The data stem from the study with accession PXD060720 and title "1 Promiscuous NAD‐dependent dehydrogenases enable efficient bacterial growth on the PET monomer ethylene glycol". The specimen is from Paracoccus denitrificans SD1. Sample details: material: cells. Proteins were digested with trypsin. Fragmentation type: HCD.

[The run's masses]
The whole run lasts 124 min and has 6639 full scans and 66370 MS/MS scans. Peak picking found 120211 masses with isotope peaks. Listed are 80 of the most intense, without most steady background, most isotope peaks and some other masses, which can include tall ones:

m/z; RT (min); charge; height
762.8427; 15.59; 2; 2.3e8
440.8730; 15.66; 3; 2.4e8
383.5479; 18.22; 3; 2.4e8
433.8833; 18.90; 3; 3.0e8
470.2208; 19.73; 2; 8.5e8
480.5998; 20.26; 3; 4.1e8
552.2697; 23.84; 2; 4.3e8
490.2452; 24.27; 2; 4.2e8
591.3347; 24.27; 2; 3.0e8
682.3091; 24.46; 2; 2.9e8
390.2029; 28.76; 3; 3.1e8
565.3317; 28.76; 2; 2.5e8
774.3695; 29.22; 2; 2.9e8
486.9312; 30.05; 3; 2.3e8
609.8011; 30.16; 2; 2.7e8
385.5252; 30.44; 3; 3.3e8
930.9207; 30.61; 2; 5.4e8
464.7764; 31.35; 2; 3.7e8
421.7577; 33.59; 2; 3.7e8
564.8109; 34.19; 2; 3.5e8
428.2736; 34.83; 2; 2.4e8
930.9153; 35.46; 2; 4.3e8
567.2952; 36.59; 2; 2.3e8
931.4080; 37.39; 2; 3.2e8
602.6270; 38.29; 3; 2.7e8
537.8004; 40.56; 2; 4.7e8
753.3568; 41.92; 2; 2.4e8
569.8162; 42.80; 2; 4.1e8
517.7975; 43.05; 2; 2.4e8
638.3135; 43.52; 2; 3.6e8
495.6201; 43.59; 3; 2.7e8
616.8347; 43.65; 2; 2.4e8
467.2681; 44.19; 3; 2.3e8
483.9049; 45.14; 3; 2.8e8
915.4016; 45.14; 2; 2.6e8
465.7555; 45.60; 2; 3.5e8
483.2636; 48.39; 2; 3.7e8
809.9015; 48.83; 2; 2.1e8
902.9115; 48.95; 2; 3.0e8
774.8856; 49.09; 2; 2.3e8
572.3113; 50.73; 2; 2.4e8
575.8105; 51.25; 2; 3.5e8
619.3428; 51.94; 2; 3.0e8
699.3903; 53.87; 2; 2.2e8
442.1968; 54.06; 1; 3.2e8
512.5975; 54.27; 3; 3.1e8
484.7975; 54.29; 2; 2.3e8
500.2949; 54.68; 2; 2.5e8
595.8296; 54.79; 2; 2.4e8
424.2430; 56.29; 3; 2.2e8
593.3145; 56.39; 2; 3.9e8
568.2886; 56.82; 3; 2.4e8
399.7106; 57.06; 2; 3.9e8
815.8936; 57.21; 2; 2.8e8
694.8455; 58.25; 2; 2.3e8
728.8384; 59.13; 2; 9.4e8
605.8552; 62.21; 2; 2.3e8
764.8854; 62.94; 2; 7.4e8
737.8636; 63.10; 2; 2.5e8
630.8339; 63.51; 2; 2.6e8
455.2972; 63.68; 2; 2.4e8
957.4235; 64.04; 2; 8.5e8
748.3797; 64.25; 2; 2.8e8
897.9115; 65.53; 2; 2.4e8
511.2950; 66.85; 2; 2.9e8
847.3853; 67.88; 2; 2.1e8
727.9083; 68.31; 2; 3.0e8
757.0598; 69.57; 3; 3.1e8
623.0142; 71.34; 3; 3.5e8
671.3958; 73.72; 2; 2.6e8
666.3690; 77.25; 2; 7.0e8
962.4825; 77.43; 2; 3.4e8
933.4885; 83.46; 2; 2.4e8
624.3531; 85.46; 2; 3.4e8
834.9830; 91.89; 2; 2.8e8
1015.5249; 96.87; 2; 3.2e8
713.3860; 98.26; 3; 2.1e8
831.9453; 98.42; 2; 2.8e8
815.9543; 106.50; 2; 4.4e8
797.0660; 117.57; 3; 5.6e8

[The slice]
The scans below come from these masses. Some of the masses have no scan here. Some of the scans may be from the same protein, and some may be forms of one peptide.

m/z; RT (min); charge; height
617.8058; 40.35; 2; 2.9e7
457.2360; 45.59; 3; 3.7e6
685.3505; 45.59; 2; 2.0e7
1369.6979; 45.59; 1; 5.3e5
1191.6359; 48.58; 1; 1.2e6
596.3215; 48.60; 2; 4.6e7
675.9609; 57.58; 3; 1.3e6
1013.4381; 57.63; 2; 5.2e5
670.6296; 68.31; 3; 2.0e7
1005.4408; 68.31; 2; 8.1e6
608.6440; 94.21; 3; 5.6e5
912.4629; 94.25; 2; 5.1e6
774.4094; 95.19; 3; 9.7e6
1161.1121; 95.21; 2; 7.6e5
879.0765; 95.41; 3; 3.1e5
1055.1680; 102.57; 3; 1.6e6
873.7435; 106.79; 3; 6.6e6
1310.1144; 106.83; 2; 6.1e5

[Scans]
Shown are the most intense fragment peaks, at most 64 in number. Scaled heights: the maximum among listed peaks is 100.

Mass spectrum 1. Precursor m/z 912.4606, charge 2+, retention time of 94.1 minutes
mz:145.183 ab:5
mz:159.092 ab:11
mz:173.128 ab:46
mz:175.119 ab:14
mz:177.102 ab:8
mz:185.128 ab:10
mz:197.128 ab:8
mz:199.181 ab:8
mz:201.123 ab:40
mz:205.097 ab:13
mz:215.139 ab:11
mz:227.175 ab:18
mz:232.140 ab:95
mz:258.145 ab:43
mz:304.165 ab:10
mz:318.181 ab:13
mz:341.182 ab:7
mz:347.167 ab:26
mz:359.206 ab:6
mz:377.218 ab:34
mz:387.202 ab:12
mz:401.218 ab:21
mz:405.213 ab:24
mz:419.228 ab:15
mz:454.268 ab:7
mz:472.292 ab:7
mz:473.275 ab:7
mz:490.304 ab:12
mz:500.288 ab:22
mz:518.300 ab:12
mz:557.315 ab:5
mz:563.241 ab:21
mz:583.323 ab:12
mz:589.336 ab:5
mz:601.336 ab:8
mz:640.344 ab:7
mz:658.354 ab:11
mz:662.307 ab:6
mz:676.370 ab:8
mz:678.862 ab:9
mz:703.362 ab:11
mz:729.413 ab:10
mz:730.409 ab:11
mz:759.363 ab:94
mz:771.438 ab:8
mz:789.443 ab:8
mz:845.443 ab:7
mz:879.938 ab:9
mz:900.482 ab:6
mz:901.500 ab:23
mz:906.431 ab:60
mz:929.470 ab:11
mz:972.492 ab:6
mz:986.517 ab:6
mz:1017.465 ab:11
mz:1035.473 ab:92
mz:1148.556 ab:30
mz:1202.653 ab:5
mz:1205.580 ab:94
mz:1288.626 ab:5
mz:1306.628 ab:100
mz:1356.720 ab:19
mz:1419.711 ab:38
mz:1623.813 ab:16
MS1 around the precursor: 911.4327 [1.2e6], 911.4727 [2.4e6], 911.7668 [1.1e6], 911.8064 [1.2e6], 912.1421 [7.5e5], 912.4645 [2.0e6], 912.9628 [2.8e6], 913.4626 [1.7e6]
Ion assignments:
173.128 a2
175.119 y1
177.102 int GF-CO
197.128 int PV
201.123 b2
205.097 int GF
215.139 int LT
232.140 y2
258.145 b3
304.165 int VGF
318.181 int GFL
347.167 y3
377.218 a4
387.202 b4-H2O
405.213 b4
419.228 int GFLT
490.304 a5
500.288 b5-H2O
518.300 b5
563.241 y5
601.336 b6-H2O
658.354 b7-H2O
662.307 y6
676.370 b7
759.363 y7
771.438 b8-H2O
789.443 b8
900.482 b9-H2O
906.431 y8
1017.465 y9-H2O
1035.473 y9
1148.556 y10
1205.580 y11
1288.626 y12-H2O
1306.628 y12
1419.711 y13
1623.813 y15
Possible identities:
  TVGFLTGIEFPVSEN(+0.98)GR (confidence 0.99)

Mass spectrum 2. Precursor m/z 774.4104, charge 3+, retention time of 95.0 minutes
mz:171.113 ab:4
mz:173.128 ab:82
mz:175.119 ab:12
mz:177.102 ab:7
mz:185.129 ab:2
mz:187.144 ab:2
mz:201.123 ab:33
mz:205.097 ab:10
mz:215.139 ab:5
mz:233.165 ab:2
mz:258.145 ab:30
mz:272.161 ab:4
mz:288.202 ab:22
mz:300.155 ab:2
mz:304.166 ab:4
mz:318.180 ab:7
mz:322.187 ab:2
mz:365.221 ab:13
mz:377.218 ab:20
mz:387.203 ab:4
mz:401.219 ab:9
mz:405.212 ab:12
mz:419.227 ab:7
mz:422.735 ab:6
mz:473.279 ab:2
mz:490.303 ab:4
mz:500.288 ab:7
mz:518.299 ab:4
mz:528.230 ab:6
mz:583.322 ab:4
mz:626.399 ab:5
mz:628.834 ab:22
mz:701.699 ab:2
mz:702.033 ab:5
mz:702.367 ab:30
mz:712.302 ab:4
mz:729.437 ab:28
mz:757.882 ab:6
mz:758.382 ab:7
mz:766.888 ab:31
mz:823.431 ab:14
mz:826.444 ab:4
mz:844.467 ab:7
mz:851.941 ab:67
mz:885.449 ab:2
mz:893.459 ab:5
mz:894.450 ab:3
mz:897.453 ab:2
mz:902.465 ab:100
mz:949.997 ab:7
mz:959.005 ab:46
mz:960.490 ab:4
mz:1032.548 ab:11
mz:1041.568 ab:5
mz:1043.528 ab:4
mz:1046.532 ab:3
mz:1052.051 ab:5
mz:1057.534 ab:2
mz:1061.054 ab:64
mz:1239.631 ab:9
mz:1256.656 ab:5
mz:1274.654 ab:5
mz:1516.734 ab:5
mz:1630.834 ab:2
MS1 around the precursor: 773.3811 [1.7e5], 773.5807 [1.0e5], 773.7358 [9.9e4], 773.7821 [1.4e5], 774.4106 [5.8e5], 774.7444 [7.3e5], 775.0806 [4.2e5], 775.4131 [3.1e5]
Against scan 1, the neutral mass is about 497.30 Da heavier. Shared peaks include that scan's b2, b3, b4, b5 and y1. Shifted by that mass: scan 1's y2 to 729.437 (y6 here), y3 to 844.467 (y7 here), y7 to 1256.656 (y11 here).
Ion assignments:
171.113 int GI
173.128 a2
175.119 y1
177.102 int GF-CO
187.144 int LT-CO
201.123 b2
205.097 int GF
215.139 int LT
258.145 b3
272.161 int LTG
288.202 y2
300.155 int GIE
304.166 int VGF
318.180 int GFL
365.221 y6²⁺
377.218 a4
387.203 b4-H2O
405.212 b4
419.227 int GFLT
422.735 y7²⁺
490.303 a5
500.288 b5-H2O
518.299 b5
528.230 int PVSEN(+0.98)
628.834 y11²⁺
702.367 y12²⁺
729.437 y6
757.882 y13-H2O²⁺
758.382 y13-NH3²⁺
766.888 y13²⁺
823.431 y14²⁺
844.467 y7
851.941 y15²⁺
893.459 y16-H2O²⁺
894.450 b17-H2O²⁺
902.465 y16²⁺
949.997 y17-H2O²⁺
959.005 y17²⁺
1032.548 y18²⁺
1052.051 y19-H2O²⁺
1061.054 y19²⁺
1239.631 y11-NH3
1256.656 y11
Possible identities:
  TVGFLTGIEFPVSEN(+0.98)GRVELR (confidence 0.99)

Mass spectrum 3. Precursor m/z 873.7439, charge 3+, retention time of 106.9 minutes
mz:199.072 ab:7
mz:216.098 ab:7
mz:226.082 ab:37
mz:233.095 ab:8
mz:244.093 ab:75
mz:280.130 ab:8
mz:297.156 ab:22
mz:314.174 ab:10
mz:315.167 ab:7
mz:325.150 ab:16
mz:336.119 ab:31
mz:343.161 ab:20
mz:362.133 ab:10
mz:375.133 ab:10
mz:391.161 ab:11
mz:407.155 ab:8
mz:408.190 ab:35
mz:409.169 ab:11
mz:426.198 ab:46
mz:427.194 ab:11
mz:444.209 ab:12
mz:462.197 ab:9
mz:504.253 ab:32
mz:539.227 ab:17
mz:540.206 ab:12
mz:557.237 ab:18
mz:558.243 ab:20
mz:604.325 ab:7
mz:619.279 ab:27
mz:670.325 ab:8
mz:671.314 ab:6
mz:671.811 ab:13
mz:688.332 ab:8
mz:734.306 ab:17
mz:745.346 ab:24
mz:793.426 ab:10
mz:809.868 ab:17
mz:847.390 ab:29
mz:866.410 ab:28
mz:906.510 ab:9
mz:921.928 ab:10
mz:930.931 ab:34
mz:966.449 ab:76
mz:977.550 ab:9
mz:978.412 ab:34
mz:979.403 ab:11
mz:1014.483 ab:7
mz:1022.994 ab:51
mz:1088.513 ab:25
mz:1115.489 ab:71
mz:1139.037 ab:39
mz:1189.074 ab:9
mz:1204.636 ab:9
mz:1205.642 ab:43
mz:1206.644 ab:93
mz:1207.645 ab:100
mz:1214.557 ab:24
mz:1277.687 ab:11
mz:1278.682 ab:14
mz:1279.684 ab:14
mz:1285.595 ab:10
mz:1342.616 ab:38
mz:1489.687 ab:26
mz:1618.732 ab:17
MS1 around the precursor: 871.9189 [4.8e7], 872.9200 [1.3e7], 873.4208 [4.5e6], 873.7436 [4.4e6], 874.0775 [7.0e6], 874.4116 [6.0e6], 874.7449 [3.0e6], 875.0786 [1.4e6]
Ion assignments:
216.098 a2
226.082 b2-H2O
233.095 int TM
244.093 b2
315.167 a3
325.150 b3-H2O
343.161 b3
426.198 b4-H2O
444.209 b4
504.253 y4
557.237 b5-H2O
558.243 y9²⁺
619.279 y5
670.325 b6-H2O
671.811 y12²⁺
688.332 b6
734.306 y6
745.346 y13²⁺
809.868 y14²⁺
847.390 y7
866.410 y15²⁺
921.928 y16-H2O²⁺
930.931 y16²⁺
966.449 y17²⁺
1014.483 y18-NH3²⁺
1022.994 y18²⁺
1088.513 y19²⁺
1115.489 y9
1139.037 y20²⁺
1214.557 y10
1285.595 y11
1342.616 y12
1489.687 y13
1618.732 y14
Possible identities:
  ENVTMLAELEFGAVHMLDDQNSR (confidence 0.99)

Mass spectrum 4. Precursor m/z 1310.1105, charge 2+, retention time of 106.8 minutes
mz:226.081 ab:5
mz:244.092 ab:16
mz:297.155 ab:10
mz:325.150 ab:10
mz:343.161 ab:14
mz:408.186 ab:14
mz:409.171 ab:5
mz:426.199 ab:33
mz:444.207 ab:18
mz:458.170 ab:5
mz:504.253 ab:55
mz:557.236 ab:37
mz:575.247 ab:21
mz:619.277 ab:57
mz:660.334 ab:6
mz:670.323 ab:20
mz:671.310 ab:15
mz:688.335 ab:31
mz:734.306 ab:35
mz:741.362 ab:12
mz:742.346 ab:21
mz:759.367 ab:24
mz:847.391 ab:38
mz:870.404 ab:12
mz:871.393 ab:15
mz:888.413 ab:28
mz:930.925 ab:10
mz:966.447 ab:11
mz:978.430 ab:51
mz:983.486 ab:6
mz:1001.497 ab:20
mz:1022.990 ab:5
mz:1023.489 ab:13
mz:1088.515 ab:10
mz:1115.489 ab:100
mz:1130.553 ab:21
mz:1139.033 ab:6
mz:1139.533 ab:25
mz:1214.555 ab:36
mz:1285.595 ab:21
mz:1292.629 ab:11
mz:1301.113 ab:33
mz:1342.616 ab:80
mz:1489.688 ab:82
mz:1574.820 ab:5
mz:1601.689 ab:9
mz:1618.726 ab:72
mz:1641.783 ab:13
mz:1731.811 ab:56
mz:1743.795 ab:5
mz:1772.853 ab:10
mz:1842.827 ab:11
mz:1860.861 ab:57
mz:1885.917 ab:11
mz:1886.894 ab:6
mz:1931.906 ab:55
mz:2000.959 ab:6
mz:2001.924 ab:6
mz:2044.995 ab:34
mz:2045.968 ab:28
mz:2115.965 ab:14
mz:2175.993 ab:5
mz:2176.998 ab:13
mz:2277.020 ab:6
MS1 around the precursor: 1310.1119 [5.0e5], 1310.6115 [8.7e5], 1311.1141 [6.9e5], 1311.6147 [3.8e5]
Same neutral mass as scan 3, at another charge and at about the same time. Shared peaks include that scan's y12, y13, y14, y16²⁺, y17²⁺, y18²⁺, y19²⁺ and y20²⁺.
Ion assignments:
226.081 b2-H2O
244.092 b2
325.150 b3-H2O
343.161 b3
426.199 b4-H2O
444.207 b4
504.253 y4
557.236 b5-H2O
575.247 b5
619.277 y5
660.334 a6
670.323 b6-H2O
671.310 b6-NH3
688.335 b6
734.306 y6
741.362 b7-H2O
742.346 b7-NH3
759.367 b7
847.391 y7
870.404 b8-H2O
871.393 b8-NH3
888.413 b8
930.925 y16²⁺
966.447 y17²⁺
978.430 y8
983.486 b9-H2O
1001.497 b9
1022.990 y18²⁺
1088.515 y19²⁺
1115.489 y9
1130.553 b10
1139.033 y20²⁺
1214.555 y10
1285.595 y11
1301.113 p-H2O²⁺
1342.616 y12
1489.688 y13
1601.689 y14-NH3
1618.726 y14
1641.783 b15
1731.811 y15
1772.853 b16
1842.827 y16-H2O
1860.861 y16
1885.917 b17
1931.906 y17
2000.959 b18
2044.995 y18
2115.965 b19
2175.993 y19
2176.998 y19 M+1
Possible identities:
  ENVTMLAELEFGAVHMLDDQNSR (confidence 0.99)

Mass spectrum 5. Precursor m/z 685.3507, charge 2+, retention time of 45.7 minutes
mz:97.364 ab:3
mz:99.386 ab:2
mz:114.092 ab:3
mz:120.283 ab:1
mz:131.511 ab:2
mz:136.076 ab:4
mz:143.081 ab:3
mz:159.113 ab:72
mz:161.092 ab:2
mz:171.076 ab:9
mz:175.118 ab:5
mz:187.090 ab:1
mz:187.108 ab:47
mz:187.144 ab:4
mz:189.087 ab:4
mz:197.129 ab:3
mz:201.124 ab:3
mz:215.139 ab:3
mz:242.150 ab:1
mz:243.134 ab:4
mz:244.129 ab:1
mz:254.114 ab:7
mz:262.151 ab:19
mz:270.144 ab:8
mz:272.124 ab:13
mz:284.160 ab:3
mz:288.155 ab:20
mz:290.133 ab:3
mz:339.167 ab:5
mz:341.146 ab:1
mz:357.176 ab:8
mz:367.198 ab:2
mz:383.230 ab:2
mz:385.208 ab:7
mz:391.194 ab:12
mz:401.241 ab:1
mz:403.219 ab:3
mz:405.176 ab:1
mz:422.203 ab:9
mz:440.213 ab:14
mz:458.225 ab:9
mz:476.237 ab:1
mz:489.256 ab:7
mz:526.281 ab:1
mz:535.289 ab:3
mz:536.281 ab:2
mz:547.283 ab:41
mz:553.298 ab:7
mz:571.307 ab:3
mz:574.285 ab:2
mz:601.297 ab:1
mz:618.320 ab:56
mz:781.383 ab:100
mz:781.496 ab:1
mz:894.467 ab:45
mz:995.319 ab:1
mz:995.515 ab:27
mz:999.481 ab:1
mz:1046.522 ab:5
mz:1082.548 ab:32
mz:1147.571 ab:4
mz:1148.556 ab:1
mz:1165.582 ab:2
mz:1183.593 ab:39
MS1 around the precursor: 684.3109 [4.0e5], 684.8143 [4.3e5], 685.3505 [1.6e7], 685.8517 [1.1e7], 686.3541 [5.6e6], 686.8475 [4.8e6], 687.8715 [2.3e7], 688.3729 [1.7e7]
Ion assignments:
136.076 Y immonium
159.113 a2
161.092 int TS-CO
171.076 int TS-H2O
175.118 y1
187.108 b2
187.144 int TL-CO
189.087 int TS
197.129 int TL-H2O
201.124 int VT
215.139 int TL
262.151 y2
270.144 b3-H2O
272.124 int TST-H2O
288.155 b3
290.133 int TST
357.176 b4-H2O
391.194 y3
403.219 int TSTL
458.225 b5-H2O
476.237 b5
489.256 y9-H2O²⁺
547.283 y5
571.307 b6-H2O
601.297 y6-NH3
618.320 y6
781.383 y7
894.467 y8
995.515 y9
1082.548 y10
1165.582 y11-H2O
1183.593 y11
Possible identities:
  SVTSTLYAGVESR (confidence 0.99)

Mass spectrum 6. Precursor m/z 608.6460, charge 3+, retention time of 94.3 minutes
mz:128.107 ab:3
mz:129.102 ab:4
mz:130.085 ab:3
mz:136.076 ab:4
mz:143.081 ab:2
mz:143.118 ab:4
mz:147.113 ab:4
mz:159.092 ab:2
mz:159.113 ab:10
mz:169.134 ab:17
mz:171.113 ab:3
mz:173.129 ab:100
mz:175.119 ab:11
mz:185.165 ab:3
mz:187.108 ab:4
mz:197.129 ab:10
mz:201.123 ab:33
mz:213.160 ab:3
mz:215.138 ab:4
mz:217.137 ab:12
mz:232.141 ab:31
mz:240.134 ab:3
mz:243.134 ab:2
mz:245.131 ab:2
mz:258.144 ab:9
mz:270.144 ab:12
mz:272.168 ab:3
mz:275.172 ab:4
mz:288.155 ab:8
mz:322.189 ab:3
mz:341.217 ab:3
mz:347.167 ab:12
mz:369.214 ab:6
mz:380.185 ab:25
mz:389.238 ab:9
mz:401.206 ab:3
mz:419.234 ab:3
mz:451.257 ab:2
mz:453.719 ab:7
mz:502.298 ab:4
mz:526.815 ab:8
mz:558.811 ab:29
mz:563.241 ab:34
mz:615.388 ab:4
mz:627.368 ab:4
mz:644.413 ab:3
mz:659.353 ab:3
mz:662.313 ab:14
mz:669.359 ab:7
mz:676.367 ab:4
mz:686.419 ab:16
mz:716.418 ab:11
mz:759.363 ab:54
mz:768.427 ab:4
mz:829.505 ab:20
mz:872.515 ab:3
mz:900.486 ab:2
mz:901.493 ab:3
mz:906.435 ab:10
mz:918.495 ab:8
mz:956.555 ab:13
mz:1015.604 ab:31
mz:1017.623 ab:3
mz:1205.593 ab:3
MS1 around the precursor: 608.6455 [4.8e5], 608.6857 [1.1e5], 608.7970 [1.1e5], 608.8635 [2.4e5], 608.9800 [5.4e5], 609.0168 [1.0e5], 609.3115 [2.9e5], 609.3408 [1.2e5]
Same neutral mass as scan 1, at another charge and at about the same time. Recurring here: scan 1's y1, y2, y3, y5, y6, y7, y8 and y11.
Ion assignments:
143.118 int GI-CO
159.113 int VS-CO
169.134 int PV-CO
171.113 int GI
173.129 a2
175.119 y1
187.108 int VS
197.129 int PV
201.123 b2
215.138 int LT
232.141 y2
240.134 b3-H2O
243.134 int IE
245.131 int FP
258.144 b3
347.167 y3
380.185 y7²⁺
401.206 int TGIE
453.719 y8²⁺
563.241 y5
662.313 y6
676.367 b7
759.363 y7
900.486 b9-H2O
906.435 y8
918.495 b9
1205.593 y11
Possible identities:
  TVGFLTGIEFPVSEN(+0.98)GR (confidence 0.99)

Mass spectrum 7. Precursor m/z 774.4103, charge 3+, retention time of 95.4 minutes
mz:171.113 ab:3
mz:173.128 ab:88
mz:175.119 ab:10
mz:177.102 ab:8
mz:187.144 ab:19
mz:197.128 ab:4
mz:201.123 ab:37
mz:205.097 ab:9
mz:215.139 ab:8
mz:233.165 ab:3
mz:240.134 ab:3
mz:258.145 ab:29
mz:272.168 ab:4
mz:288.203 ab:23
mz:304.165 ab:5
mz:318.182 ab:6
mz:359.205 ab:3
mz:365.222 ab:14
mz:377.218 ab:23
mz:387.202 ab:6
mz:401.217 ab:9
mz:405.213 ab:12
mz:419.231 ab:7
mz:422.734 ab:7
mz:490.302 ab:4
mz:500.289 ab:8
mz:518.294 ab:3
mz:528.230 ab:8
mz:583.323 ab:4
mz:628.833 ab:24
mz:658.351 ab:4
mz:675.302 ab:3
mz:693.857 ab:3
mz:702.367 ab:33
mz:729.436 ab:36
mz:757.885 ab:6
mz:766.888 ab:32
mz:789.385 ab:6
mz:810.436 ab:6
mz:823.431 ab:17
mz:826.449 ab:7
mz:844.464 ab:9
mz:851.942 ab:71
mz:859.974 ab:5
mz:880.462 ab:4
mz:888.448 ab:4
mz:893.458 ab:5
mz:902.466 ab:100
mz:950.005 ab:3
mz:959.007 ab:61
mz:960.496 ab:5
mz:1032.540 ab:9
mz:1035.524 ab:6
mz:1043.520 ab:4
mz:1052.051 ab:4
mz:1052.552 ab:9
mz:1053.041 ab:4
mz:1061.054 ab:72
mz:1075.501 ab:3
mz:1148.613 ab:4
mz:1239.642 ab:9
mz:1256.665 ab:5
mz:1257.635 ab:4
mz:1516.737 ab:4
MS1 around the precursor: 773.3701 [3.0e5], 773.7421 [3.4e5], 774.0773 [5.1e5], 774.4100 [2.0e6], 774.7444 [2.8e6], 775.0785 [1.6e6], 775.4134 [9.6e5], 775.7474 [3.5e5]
The same precursor as scan 2 and at about the same time. Shared peaks include that scan's y12²⁺, y13²⁺, y14²⁺, y15²⁺, y16²⁺, y17²⁺, y18²⁺ and y19²⁺.
Ion assignments:
171.113 int GI
173.128 a2
175.119 y1
177.102 int GF-CO
187.144 int LT-CO
197.128 int PV
201.123 b2
205.097 int GF
215.139 int LT
240.134 b3-H2O
258.145 b3
288.203 y2
304.165 int VGF
318.182 int GFL
365.222 y6²⁺
377.218 a4
387.202 b4-H2O
405.213 b4
419.231 int GFLT
422.734 y7²⁺
490.302 a5
500.289 b5-H2O
518.294 b5
528.230 int PVSEN(+0.98)
628.833 y11²⁺
658.351 b7-H2O
693.857 y12-NH3²⁺
702.367 y12²⁺
729.436 y6
757.885 y13-H2O²⁺
766.888 y13²⁺
823.431 y14²⁺
826.449 y7-H2O
844.464 y7
851.942 y15²⁺
893.458 y16-H2O²⁺
902.466 y16²⁺
950.005 y17-H2O²⁺
959.007 y17²⁺
1032.540 y18²⁺
1043.520 y9-NH3
1052.051 y19-H2O²⁺
1052.552 y19-H2O²⁺ M+1
1061.054 y19²⁺
1239.642 y11-NH3
1256.665 y11
Possible identities:
  TVGFLTGIEFPVSEN(+0.98)GRVELR (confidence 0.99)

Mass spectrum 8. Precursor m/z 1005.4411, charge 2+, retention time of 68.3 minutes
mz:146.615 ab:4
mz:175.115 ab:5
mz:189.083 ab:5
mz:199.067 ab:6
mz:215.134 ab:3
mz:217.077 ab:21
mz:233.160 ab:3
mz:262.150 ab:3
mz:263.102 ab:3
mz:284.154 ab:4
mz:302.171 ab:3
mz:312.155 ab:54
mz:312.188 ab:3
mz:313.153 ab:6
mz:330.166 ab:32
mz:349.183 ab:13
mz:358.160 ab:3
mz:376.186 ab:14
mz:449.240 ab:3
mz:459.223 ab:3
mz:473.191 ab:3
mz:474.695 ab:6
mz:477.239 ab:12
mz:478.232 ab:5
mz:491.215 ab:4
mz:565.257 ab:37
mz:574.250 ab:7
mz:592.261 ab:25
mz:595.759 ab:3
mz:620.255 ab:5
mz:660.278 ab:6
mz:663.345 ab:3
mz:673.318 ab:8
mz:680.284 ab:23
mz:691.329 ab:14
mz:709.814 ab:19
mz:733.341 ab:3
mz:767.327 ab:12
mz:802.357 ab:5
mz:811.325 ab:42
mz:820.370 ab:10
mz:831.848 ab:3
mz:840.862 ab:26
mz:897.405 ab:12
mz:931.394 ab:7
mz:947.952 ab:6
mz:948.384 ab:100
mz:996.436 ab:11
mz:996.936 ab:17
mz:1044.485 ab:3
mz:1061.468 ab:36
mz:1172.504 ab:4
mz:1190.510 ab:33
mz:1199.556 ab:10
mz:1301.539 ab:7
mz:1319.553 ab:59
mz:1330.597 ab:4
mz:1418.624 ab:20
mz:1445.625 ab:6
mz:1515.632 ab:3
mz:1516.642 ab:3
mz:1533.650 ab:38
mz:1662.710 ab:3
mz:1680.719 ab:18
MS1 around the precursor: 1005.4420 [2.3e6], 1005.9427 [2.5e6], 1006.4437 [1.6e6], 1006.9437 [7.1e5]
Ion assignments:
262.150 y2
263.102 int FD
302.171 a3
312.155 b3-H2O
330.166 b3
349.183 y3
358.160 int VEE
376.186 int LFD
449.240 a4
459.223 b4-H2O
473.191 int DVEE
474.695 y8²⁺
477.239 b4
491.215 int FDVE
565.257 y5
574.250 b5-H2O
592.261 b5
595.759 y10²⁺
660.278 y11²⁺
673.318 b6-H2O
680.284 y6
691.329 b6
709.814 y12²⁺
767.327 y13²⁺
802.357 b7-H2O
811.325 y7
820.370 b7
840.862 y14²⁺
897.405 y15²⁺
948.384 y8
996.436 p-H2O²⁺
996.936 p-NH3²⁺
1044.485 b9-H2O
1061.468 y9
1172.504 y10-H2O
1190.510 y10
1199.556 b10
1301.539 y11-H2O
1319.553 y11
1330.597 b11
1418.624 y12
1445.625 b12
1515.632 y13-H2O
1516.642 y13-H2O M+1
1533.650 y13
1662.710 y14-H2O
1680.719 y14
Possible identities:
  DTLFDVEEIHMDSESSR (confidence 0.99)

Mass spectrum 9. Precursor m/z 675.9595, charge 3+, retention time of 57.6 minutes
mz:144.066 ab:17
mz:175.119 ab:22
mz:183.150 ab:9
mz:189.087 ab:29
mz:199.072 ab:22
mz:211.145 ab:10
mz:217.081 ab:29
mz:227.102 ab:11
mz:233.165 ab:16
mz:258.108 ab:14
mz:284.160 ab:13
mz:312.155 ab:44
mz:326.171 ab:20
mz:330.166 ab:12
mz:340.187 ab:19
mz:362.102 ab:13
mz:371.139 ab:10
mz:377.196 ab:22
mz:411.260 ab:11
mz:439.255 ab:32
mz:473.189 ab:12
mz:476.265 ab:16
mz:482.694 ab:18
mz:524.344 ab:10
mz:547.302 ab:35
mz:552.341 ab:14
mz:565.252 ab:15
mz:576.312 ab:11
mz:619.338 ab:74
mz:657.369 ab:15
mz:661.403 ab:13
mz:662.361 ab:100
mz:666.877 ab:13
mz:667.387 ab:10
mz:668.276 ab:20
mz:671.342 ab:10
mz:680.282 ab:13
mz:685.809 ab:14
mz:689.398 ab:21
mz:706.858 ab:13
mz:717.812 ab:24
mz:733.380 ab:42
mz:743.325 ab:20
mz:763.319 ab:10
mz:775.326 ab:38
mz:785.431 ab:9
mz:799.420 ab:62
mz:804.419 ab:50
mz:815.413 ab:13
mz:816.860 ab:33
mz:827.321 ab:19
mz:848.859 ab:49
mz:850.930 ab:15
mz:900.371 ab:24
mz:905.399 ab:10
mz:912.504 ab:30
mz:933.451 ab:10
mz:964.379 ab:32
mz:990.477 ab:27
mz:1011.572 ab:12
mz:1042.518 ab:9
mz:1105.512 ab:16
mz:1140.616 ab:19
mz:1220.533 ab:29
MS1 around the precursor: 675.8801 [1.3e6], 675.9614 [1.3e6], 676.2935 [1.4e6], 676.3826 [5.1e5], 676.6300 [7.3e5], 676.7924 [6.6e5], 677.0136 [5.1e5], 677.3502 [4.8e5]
Compared with scan 8, the neutral mass is about 15.99 Da heavier. Shared peaks include scan 8's b3, y5 and y6. Moved by the same mass, divided by the ion's charge: scan 8's y7 to 827.321, y8 to 964.379, y8²⁺ to 482.694, y11²⁺ to 668.276, y12²⁺ to 717.812.
Ion assignments:
175.119 y1
189.087 a2
199.072 b2-H2O
217.081 b2
312.155 b3-H2O
330.166 b3
473.189 int DVEE
482.694 y8²⁺
565.252 y5
668.276 y11²⁺
680.282 y6
685.809 y12-CH4SO²⁺
717.812 y12²⁺
743.325 y13-CH4SO²⁺
763.319 y7-CH4SO
775.326 y13²⁺
816.860 y14-CH4SO²⁺
827.321 y7
848.859 y14²⁺
905.399 y15²⁺
964.379 y8
Possible identities:
  DTLFDVEEIHM(+15.99)DSESSR (confidence 0.99)
Probably co-isolated: LPEVLHPYLGGR (2+), giving b2 211.145, b3 340.187, b4 439.255, b5 552.341, y6 662.361, b6 689.398, y7 799.420, y8 912.504, y9 1011.572, y10 1140.616

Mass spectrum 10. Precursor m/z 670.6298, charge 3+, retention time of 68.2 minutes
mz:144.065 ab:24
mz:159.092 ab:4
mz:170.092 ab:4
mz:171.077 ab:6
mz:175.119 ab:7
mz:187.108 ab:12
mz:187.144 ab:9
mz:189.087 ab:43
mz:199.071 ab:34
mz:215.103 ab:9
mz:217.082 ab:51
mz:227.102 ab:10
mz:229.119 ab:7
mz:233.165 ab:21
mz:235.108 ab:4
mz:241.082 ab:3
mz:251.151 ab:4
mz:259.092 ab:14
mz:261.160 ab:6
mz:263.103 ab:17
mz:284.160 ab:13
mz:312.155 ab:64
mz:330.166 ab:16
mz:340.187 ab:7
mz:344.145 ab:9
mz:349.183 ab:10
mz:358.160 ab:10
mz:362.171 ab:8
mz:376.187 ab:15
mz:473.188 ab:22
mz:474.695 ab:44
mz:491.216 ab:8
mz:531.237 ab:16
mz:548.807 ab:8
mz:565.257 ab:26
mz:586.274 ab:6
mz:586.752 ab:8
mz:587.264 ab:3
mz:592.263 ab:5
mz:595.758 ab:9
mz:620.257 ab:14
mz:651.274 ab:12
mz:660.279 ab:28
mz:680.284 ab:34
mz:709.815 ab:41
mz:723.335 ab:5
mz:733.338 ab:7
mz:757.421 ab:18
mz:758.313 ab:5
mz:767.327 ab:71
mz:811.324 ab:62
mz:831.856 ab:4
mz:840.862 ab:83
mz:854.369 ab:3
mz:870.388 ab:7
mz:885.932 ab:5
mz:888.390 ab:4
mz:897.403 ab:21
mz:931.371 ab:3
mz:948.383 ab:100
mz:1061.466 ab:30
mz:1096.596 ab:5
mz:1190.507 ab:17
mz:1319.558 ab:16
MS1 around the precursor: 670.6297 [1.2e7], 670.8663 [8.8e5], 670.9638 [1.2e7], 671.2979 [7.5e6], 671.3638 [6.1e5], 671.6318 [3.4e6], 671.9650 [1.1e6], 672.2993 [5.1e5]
The same neutral mass as scan 8, in a different charge state and at about the same time. The peaks in common include scan 8's y10, y10²⁺, y11, y11²⁺, y12²⁺, y13²⁺, y14²⁺ and y15²⁺.
Ion assignments:
175.119 y1
187.108 int DV-CO
189.087 a2
199.071 b2-H2O
215.103 int DV
217.082 b2
229.119 int VE
233.165 int LF-CO
235.108 int FD-CO
241.082 int EE-H2O
251.151 int IH
259.092 int EE
261.160 int LF
263.103 int FD
312.155 b3-H2O
330.166 b3
344.145 int DVE
349.183 y3
358.160 int VEE
362.171 int FDV
376.187 int LFD
473.188 int DVEE
474.695 y8²⁺
491.216 int FDVE
531.237 y9²⁺
565.257 y5
586.752 y10-H2O²⁺
592.263 b5
595.758 y10²⁺
651.274 y11-H2O²⁺
660.279 y11²⁺
680.284 y6
709.815 y12²⁺
767.327 y13²⁺
811.324 y7
831.856 y14-H2O²⁺
840.862 y14²⁺
888.390 y15-H2O²⁺
897.403 y15²⁺
948.383 y8
1061.466 y9
1190.507 y10
1319.558 y11
Possible identities:
  DTLFDVEEIHMDSESSR (confidence 0.99)

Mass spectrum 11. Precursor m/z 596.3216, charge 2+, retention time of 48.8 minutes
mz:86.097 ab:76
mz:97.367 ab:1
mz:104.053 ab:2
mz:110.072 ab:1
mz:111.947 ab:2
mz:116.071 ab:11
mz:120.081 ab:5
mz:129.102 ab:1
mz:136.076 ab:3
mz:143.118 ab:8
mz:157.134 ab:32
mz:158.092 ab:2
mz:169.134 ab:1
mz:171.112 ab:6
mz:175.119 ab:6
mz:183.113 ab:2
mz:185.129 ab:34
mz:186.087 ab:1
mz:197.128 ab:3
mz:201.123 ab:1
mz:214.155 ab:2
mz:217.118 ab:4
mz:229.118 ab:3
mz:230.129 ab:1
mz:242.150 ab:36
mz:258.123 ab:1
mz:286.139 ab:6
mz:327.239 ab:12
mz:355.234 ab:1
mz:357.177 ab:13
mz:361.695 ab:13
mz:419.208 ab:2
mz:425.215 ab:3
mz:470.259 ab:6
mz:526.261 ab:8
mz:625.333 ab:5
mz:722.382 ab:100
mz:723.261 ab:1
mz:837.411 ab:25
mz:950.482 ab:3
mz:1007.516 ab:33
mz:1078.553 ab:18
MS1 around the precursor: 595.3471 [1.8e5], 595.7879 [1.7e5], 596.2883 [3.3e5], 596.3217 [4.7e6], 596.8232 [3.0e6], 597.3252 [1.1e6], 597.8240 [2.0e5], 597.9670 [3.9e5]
Ion assignments:
86.097 L/I immonium
136.076 Y immonium
143.118 int GL-CO
157.134 a2
158.092 y1-NH3
169.134 int PV-CO
171.112 int GL
175.119 y1
183.113 int VT-H2O
185.129 b2
197.128 int PV
201.123 int VT
214.155 a3
229.118 int LD
242.150 b3
286.139 int GLD
327.239 a4
355.234 b4
357.177 int AGLD
361.695 y6²⁺
419.208 y7²⁺
425.215 y3
470.259 b5
526.261 y4
625.333 y5
722.382 y6
837.411 y7
1007.516 y9
1078.553 y10
Possible identities:
  IAGLDPVTSYR (confidence 0.99)

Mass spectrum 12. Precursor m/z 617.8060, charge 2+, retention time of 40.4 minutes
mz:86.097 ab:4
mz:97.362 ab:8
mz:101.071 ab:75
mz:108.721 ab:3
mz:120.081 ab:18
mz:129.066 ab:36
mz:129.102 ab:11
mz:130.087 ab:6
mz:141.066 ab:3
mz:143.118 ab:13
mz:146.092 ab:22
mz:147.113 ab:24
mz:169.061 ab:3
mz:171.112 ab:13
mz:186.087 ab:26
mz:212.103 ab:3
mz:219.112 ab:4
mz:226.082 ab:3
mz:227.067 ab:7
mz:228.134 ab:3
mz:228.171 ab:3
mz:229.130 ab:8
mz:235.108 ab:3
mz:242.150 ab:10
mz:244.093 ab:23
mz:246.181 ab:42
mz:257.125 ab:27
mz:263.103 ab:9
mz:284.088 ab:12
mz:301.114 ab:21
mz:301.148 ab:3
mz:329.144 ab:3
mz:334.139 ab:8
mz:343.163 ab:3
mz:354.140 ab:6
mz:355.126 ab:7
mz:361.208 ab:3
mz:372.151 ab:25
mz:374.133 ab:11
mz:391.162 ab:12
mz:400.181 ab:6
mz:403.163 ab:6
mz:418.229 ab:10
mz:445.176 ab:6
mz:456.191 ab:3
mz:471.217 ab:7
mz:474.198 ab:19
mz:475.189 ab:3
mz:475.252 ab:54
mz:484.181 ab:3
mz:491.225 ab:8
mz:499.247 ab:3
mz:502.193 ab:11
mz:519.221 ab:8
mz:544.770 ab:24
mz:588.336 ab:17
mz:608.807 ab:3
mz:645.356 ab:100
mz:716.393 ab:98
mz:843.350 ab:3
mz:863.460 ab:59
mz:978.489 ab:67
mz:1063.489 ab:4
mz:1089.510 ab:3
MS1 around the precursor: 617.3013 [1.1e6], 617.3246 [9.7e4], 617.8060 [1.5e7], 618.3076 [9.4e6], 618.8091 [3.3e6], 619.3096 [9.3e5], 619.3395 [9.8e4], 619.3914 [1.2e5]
Ion assignments:
86.097 L/I immonium
101.071 a2
120.081 F immonium
129.066 b2
129.102 y1-H2O
130.087 y1-NH3
143.118 int GL-CO
147.113 y1
171.112 int GL
186.087 int GQ
219.112 int FA
228.134 int GLG
228.171 y2-H2O
229.130 a3
235.108 int DF-CO
242.150 int AGL
244.093 int QD
246.181 y2
257.125 b3
263.103 int DF
301.114 int GQD
329.144 int GGDV
334.139 int DFA
343.163 int LGGD
354.140 b4-H2O
355.126 b4-NH3
361.208 y3
372.151 b4
391.162 int QDF
418.229 y4
475.252 y5
491.225 a5
502.193 b5-NH3
519.221 b5
544.770 y11-H2O²⁺
588.336 y6
608.807 p-H2O²⁺
645.356 y7
716.393 y8
863.460 y9
978.489 y10
Possible identities:
  AGQDFAGLGGDVK (confidence 0.99)

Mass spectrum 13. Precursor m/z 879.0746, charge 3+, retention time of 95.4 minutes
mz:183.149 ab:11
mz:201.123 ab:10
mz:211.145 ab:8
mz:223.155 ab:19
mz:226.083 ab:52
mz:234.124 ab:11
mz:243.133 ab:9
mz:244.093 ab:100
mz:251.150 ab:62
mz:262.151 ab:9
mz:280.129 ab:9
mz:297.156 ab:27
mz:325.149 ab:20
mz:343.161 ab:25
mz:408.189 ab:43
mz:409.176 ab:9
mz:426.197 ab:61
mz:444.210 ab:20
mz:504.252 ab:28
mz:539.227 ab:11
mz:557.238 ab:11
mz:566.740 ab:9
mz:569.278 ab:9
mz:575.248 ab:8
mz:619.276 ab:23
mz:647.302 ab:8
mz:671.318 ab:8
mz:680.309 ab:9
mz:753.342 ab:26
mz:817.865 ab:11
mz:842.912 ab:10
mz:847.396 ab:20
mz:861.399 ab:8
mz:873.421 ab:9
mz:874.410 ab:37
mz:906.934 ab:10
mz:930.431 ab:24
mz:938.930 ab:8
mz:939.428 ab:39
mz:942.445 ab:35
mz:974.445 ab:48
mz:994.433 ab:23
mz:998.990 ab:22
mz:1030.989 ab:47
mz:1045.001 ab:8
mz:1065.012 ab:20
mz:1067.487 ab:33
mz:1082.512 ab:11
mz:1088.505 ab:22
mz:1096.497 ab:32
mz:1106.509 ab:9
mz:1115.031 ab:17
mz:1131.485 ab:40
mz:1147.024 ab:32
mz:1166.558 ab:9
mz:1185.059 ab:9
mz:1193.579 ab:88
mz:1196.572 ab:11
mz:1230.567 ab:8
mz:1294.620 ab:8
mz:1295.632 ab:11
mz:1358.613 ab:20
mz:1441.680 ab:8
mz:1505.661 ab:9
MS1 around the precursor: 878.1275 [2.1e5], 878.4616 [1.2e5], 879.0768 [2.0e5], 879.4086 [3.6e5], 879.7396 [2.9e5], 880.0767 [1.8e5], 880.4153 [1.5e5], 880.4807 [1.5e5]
Relative to scan 3, the neutral mass is about 15.99 Da heavier. Shared peaks include that scan's b2, b3, b4, y4, y5 and y7. Shifted by that mass, divided by the ion's charge: scan 3's y9 to 1131.485, y10 to 1230.567, y12 to 1358.613, y13 to 1505.661, y13²⁺ to 753.342.
Ion assignments:
201.123 int VT
226.083 b2-H2O
243.133 int EL
244.093 b2
262.151 y2
325.149 b3-H2O
343.161 b3
426.197 b4-H2O
444.210 b4
504.252 y4
557.238 b5-H2O
575.248 b5
619.276 y5
753.342 y13²⁺
817.865 y14²⁺
847.396 y7
874.410 y15²⁺
906.934 y16-CH4SO²⁺
930.431 y8-CH4SO
938.930 y16²⁺
942.445 b17-H2O²⁺
974.445 y17²⁺
994.433 y8
998.990 y18-CH4SO²⁺
1030.989 y18²⁺
1067.487 y9-CH4SO
1096.497 y19²⁺
1115.031 y20-CH4SO²⁺
1131.485 y9
1147.024 y20²⁺
1166.558 y10-CH4SO
1196.572 y21²⁺
1230.567 y10
1294.620 y12-CH4SO
1295.632 y12-CH4SO M+1
1358.613 y12
1441.680 y13-CH4SO
1505.661 y13
Possible identities:
  ENVTMLAELEFGAVHM(+15.99)LDDQNSR (confidence 0.99)

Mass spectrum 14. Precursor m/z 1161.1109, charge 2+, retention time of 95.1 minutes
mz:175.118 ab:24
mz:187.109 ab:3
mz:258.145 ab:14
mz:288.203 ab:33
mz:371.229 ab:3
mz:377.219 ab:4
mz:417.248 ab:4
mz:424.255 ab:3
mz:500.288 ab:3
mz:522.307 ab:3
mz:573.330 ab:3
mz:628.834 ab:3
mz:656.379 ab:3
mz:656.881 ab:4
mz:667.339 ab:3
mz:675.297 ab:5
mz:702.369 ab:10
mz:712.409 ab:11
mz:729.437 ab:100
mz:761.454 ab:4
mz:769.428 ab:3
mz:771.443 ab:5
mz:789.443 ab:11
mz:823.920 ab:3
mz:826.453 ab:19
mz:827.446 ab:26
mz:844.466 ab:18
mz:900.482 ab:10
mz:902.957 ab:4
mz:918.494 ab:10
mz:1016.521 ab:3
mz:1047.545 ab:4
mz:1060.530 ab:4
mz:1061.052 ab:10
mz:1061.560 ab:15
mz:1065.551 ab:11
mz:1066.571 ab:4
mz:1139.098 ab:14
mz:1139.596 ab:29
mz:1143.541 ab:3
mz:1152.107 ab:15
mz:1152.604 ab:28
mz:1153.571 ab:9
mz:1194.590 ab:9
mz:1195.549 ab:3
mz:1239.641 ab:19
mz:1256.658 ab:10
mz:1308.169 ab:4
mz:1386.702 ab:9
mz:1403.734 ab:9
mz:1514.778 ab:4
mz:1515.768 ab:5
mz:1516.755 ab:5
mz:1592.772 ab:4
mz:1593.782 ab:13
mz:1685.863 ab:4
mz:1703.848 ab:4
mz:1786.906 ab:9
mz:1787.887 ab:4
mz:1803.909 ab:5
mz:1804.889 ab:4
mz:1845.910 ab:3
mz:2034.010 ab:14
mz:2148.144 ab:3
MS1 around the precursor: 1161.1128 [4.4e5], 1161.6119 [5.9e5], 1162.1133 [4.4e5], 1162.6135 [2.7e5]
Same neutral mass as scan 7, at another charge and at about the same time. Shared peaks include scan 7's y1, y2, y6, y7, y11, y11²⁺, y12²⁺ and y19²⁺.
Ion assignments:
175.118 y1
187.109 int VS
258.145 b3
288.203 y2
417.248 y3
500.288 b5-H2O
628.834 y11²⁺
702.369 y12²⁺
712.409 y6-NH3
729.437 y6
761.454 a8
771.443 b8-H2O
789.443 b8
826.453 y7-H2O
827.446 y7-NH3
844.466 y7
900.482 b9-H2O
918.494 b9
1047.545 b10-H2O
1060.530 y9
1061.052 y19²⁺
1061.560 y19²⁺ M+1
1065.551 b10
1152.107 p-H2O²⁺
1152.604 p-NH3²⁺
1239.641 y11-NH3
1256.658 y11
1386.702 y12-NH3
1403.734 y12
1514.778 y13-H2O
1515.768 y13-NH3
1592.772 b15
1685.863 y15-NH3
1786.906 y16-NH3
1787.887 b17-H2O
1803.909 y16
2034.010 b19
Possible identities:
  TVGFLTGIEFPVSEN(+0.98)GRVELR (confidence 0.99)

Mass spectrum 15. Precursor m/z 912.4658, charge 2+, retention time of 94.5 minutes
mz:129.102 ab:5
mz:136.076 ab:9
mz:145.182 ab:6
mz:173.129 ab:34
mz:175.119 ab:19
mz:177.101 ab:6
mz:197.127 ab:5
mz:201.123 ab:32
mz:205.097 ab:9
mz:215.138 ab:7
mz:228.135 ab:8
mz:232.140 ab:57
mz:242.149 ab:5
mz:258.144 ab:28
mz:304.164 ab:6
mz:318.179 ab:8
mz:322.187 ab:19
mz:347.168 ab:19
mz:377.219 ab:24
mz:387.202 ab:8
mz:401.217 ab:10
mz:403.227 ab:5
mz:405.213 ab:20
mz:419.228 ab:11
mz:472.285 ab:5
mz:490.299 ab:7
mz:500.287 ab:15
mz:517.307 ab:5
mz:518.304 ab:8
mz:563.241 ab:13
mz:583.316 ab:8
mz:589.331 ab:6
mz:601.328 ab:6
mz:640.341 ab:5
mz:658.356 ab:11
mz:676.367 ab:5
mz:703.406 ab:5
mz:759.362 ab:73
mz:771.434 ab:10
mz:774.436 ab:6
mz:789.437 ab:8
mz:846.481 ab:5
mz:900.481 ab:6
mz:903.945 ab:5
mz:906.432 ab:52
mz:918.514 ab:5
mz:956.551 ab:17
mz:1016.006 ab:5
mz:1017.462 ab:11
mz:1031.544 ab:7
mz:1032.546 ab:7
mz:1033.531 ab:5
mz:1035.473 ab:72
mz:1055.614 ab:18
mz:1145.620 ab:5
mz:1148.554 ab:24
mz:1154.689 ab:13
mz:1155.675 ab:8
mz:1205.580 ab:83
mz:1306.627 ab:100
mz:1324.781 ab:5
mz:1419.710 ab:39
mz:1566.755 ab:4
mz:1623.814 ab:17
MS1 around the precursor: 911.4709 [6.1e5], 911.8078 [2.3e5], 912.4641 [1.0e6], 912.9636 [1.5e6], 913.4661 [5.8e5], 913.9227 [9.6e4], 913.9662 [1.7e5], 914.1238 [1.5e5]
Same neutral mass as scan 6, at another charge and at about the same time. The peaks in common include that scan's b7, y1, y2, y3, y5, y7, y8 and y11.
Ion assignments:
173.129 a2
175.119 y1
177.101 int GF-CO
197.127 int PV
201.123 b2
205.097 int GF
215.138 int LT
232.140 y2
258.144 b3
304.164 int VGF
318.179 int GFL
347.168 y3
377.219 a4
387.202 b4-H2O
405.213 b4
419.228 int GFLT
500.287 b5-H2O
563.241 y5
658.356 b7-H2O
676.367 b7
759.362 y7
771.434 b8-H2O
900.481 b9-H2O
903.945 p-NH3²⁺
906.432 y8
1017.462 y9-H2O
1035.473 y9
1148.554 y10
1205.580 y11
1306.627 y12
1419.710 y13
1623.814 y15
Possible identities:
  TVGFLTGIEFPVSEN(+0.98)GR (confidence 0.99)

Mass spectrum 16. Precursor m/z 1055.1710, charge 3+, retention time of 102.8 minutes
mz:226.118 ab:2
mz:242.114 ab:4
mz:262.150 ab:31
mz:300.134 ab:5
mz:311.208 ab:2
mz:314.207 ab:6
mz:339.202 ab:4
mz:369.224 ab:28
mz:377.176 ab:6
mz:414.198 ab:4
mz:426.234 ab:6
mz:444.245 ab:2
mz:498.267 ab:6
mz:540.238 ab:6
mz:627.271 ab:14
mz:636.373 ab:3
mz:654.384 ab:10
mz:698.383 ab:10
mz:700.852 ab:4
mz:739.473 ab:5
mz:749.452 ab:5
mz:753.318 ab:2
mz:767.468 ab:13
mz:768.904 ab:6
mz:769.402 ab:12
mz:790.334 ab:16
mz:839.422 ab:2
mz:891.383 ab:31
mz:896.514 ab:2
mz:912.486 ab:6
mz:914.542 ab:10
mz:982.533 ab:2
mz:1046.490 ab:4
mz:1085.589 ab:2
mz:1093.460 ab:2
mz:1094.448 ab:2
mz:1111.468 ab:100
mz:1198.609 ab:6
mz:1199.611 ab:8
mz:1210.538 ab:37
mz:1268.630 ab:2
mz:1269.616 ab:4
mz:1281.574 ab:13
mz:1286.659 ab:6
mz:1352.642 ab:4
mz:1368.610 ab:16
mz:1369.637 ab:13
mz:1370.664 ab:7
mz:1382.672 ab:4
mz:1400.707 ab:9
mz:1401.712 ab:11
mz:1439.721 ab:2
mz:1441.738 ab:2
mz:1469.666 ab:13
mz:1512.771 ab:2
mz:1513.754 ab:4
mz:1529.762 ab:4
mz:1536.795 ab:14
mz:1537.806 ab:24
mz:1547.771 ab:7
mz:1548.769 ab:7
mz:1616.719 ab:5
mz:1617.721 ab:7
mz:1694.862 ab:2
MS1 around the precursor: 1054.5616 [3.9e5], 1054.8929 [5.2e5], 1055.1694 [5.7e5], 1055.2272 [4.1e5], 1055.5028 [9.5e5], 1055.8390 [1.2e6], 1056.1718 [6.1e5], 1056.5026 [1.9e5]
Ion assignments:
262.150 y2
339.202 b4-H2O
377.176 y3
426.234 b5-H2O
444.245 b5
540.238 y4
627.271 y5
636.373 b7-H2O
654.384 b7
749.452 b8-H2O
767.468 b8
790.334 y6
891.383 y7
896.514 b9-H2O
914.542 b9
1093.460 y9-H2O
1094.448 y9-NH3
1111.468 y9
1210.538 y10
1281.574 y11
1286.659 b12
1368.610 y12
1400.707 b14
1401.712 b14 M+1
1469.666 y13
1529.762 b15-H2O
1547.771 b15
1548.769 b15 M+1
1616.719 y14
1617.721 y14 M+1
1694.862 b16
Possible identities:
  LVGSSPILFDEQGGFFTSAVGYTYSYDSR (confidence 0.99)
Probably co-isolated: TLVIGALAQMEQAGELPAGLDTANVTVEPPR (3+), giving b3 314.207, y3 369.224, y4 498.267, y6 698.383, b8 739.473, y9 982.533, y11 1198.609, b15 1512.771, y15 1536.795

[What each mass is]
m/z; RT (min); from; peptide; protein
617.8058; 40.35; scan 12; AGQDFAGLGGDVK; bamA
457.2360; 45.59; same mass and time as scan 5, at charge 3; SVTSTLYAGVESR; bamA
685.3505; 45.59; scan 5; SVTSTLYAGVESR; bamA
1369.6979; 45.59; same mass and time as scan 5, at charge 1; SVTSTLYAGVESR; bamA
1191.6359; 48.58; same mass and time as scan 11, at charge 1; IAGLDPVTSYR; bamA
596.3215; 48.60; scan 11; IAGLDPVTSYR; bamA
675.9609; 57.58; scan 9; DTLFDVEEIHM(+15.99)DSESSR; bamA
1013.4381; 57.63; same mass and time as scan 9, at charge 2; DTLFDVEEIHM(+15.99)DSESSR; bamA
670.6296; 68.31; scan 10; DTLFDVEEIHMDSESSR; bamA
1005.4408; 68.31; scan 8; DTLFDVEEIHMDSESSR; bamA
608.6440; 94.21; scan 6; TVGFLTGIEFPVSEN(+0.98)GR; bamA
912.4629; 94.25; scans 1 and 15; TVGFLTGIEFPVSEN(+0.98)GR; bamA
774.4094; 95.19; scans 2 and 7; TVGFLTGIEFPVSEN(+0.98)GRVELR; bamA
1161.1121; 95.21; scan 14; TVGFLTGIEFPVSEN(+0.98)GRVELR; bamA
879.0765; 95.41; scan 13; ENVTMLAELEFGAVHM(+15.99)LDDQNSR; bamA
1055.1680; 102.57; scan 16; LVGSSPILFDEQGGFFTSAVGYTYSYDSR; bamA
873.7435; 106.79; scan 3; ENVTMLAELEFGAVHMLDDQNSR; bamA
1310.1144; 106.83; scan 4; ENVTMLAELEFGAVHMLDDQNSR; bamA

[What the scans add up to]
- Scans 1, 2, 3, 4, 5, 6, 7, 8, 9, 10, 11, 12, 13, 14, 15 and 16: 8 peptides of Outer membrane protein assembly factor BamA (bamA, A1B971). These scans cover residues 511-531, 537-593, 596-621 and 625-647 of its 782 residues.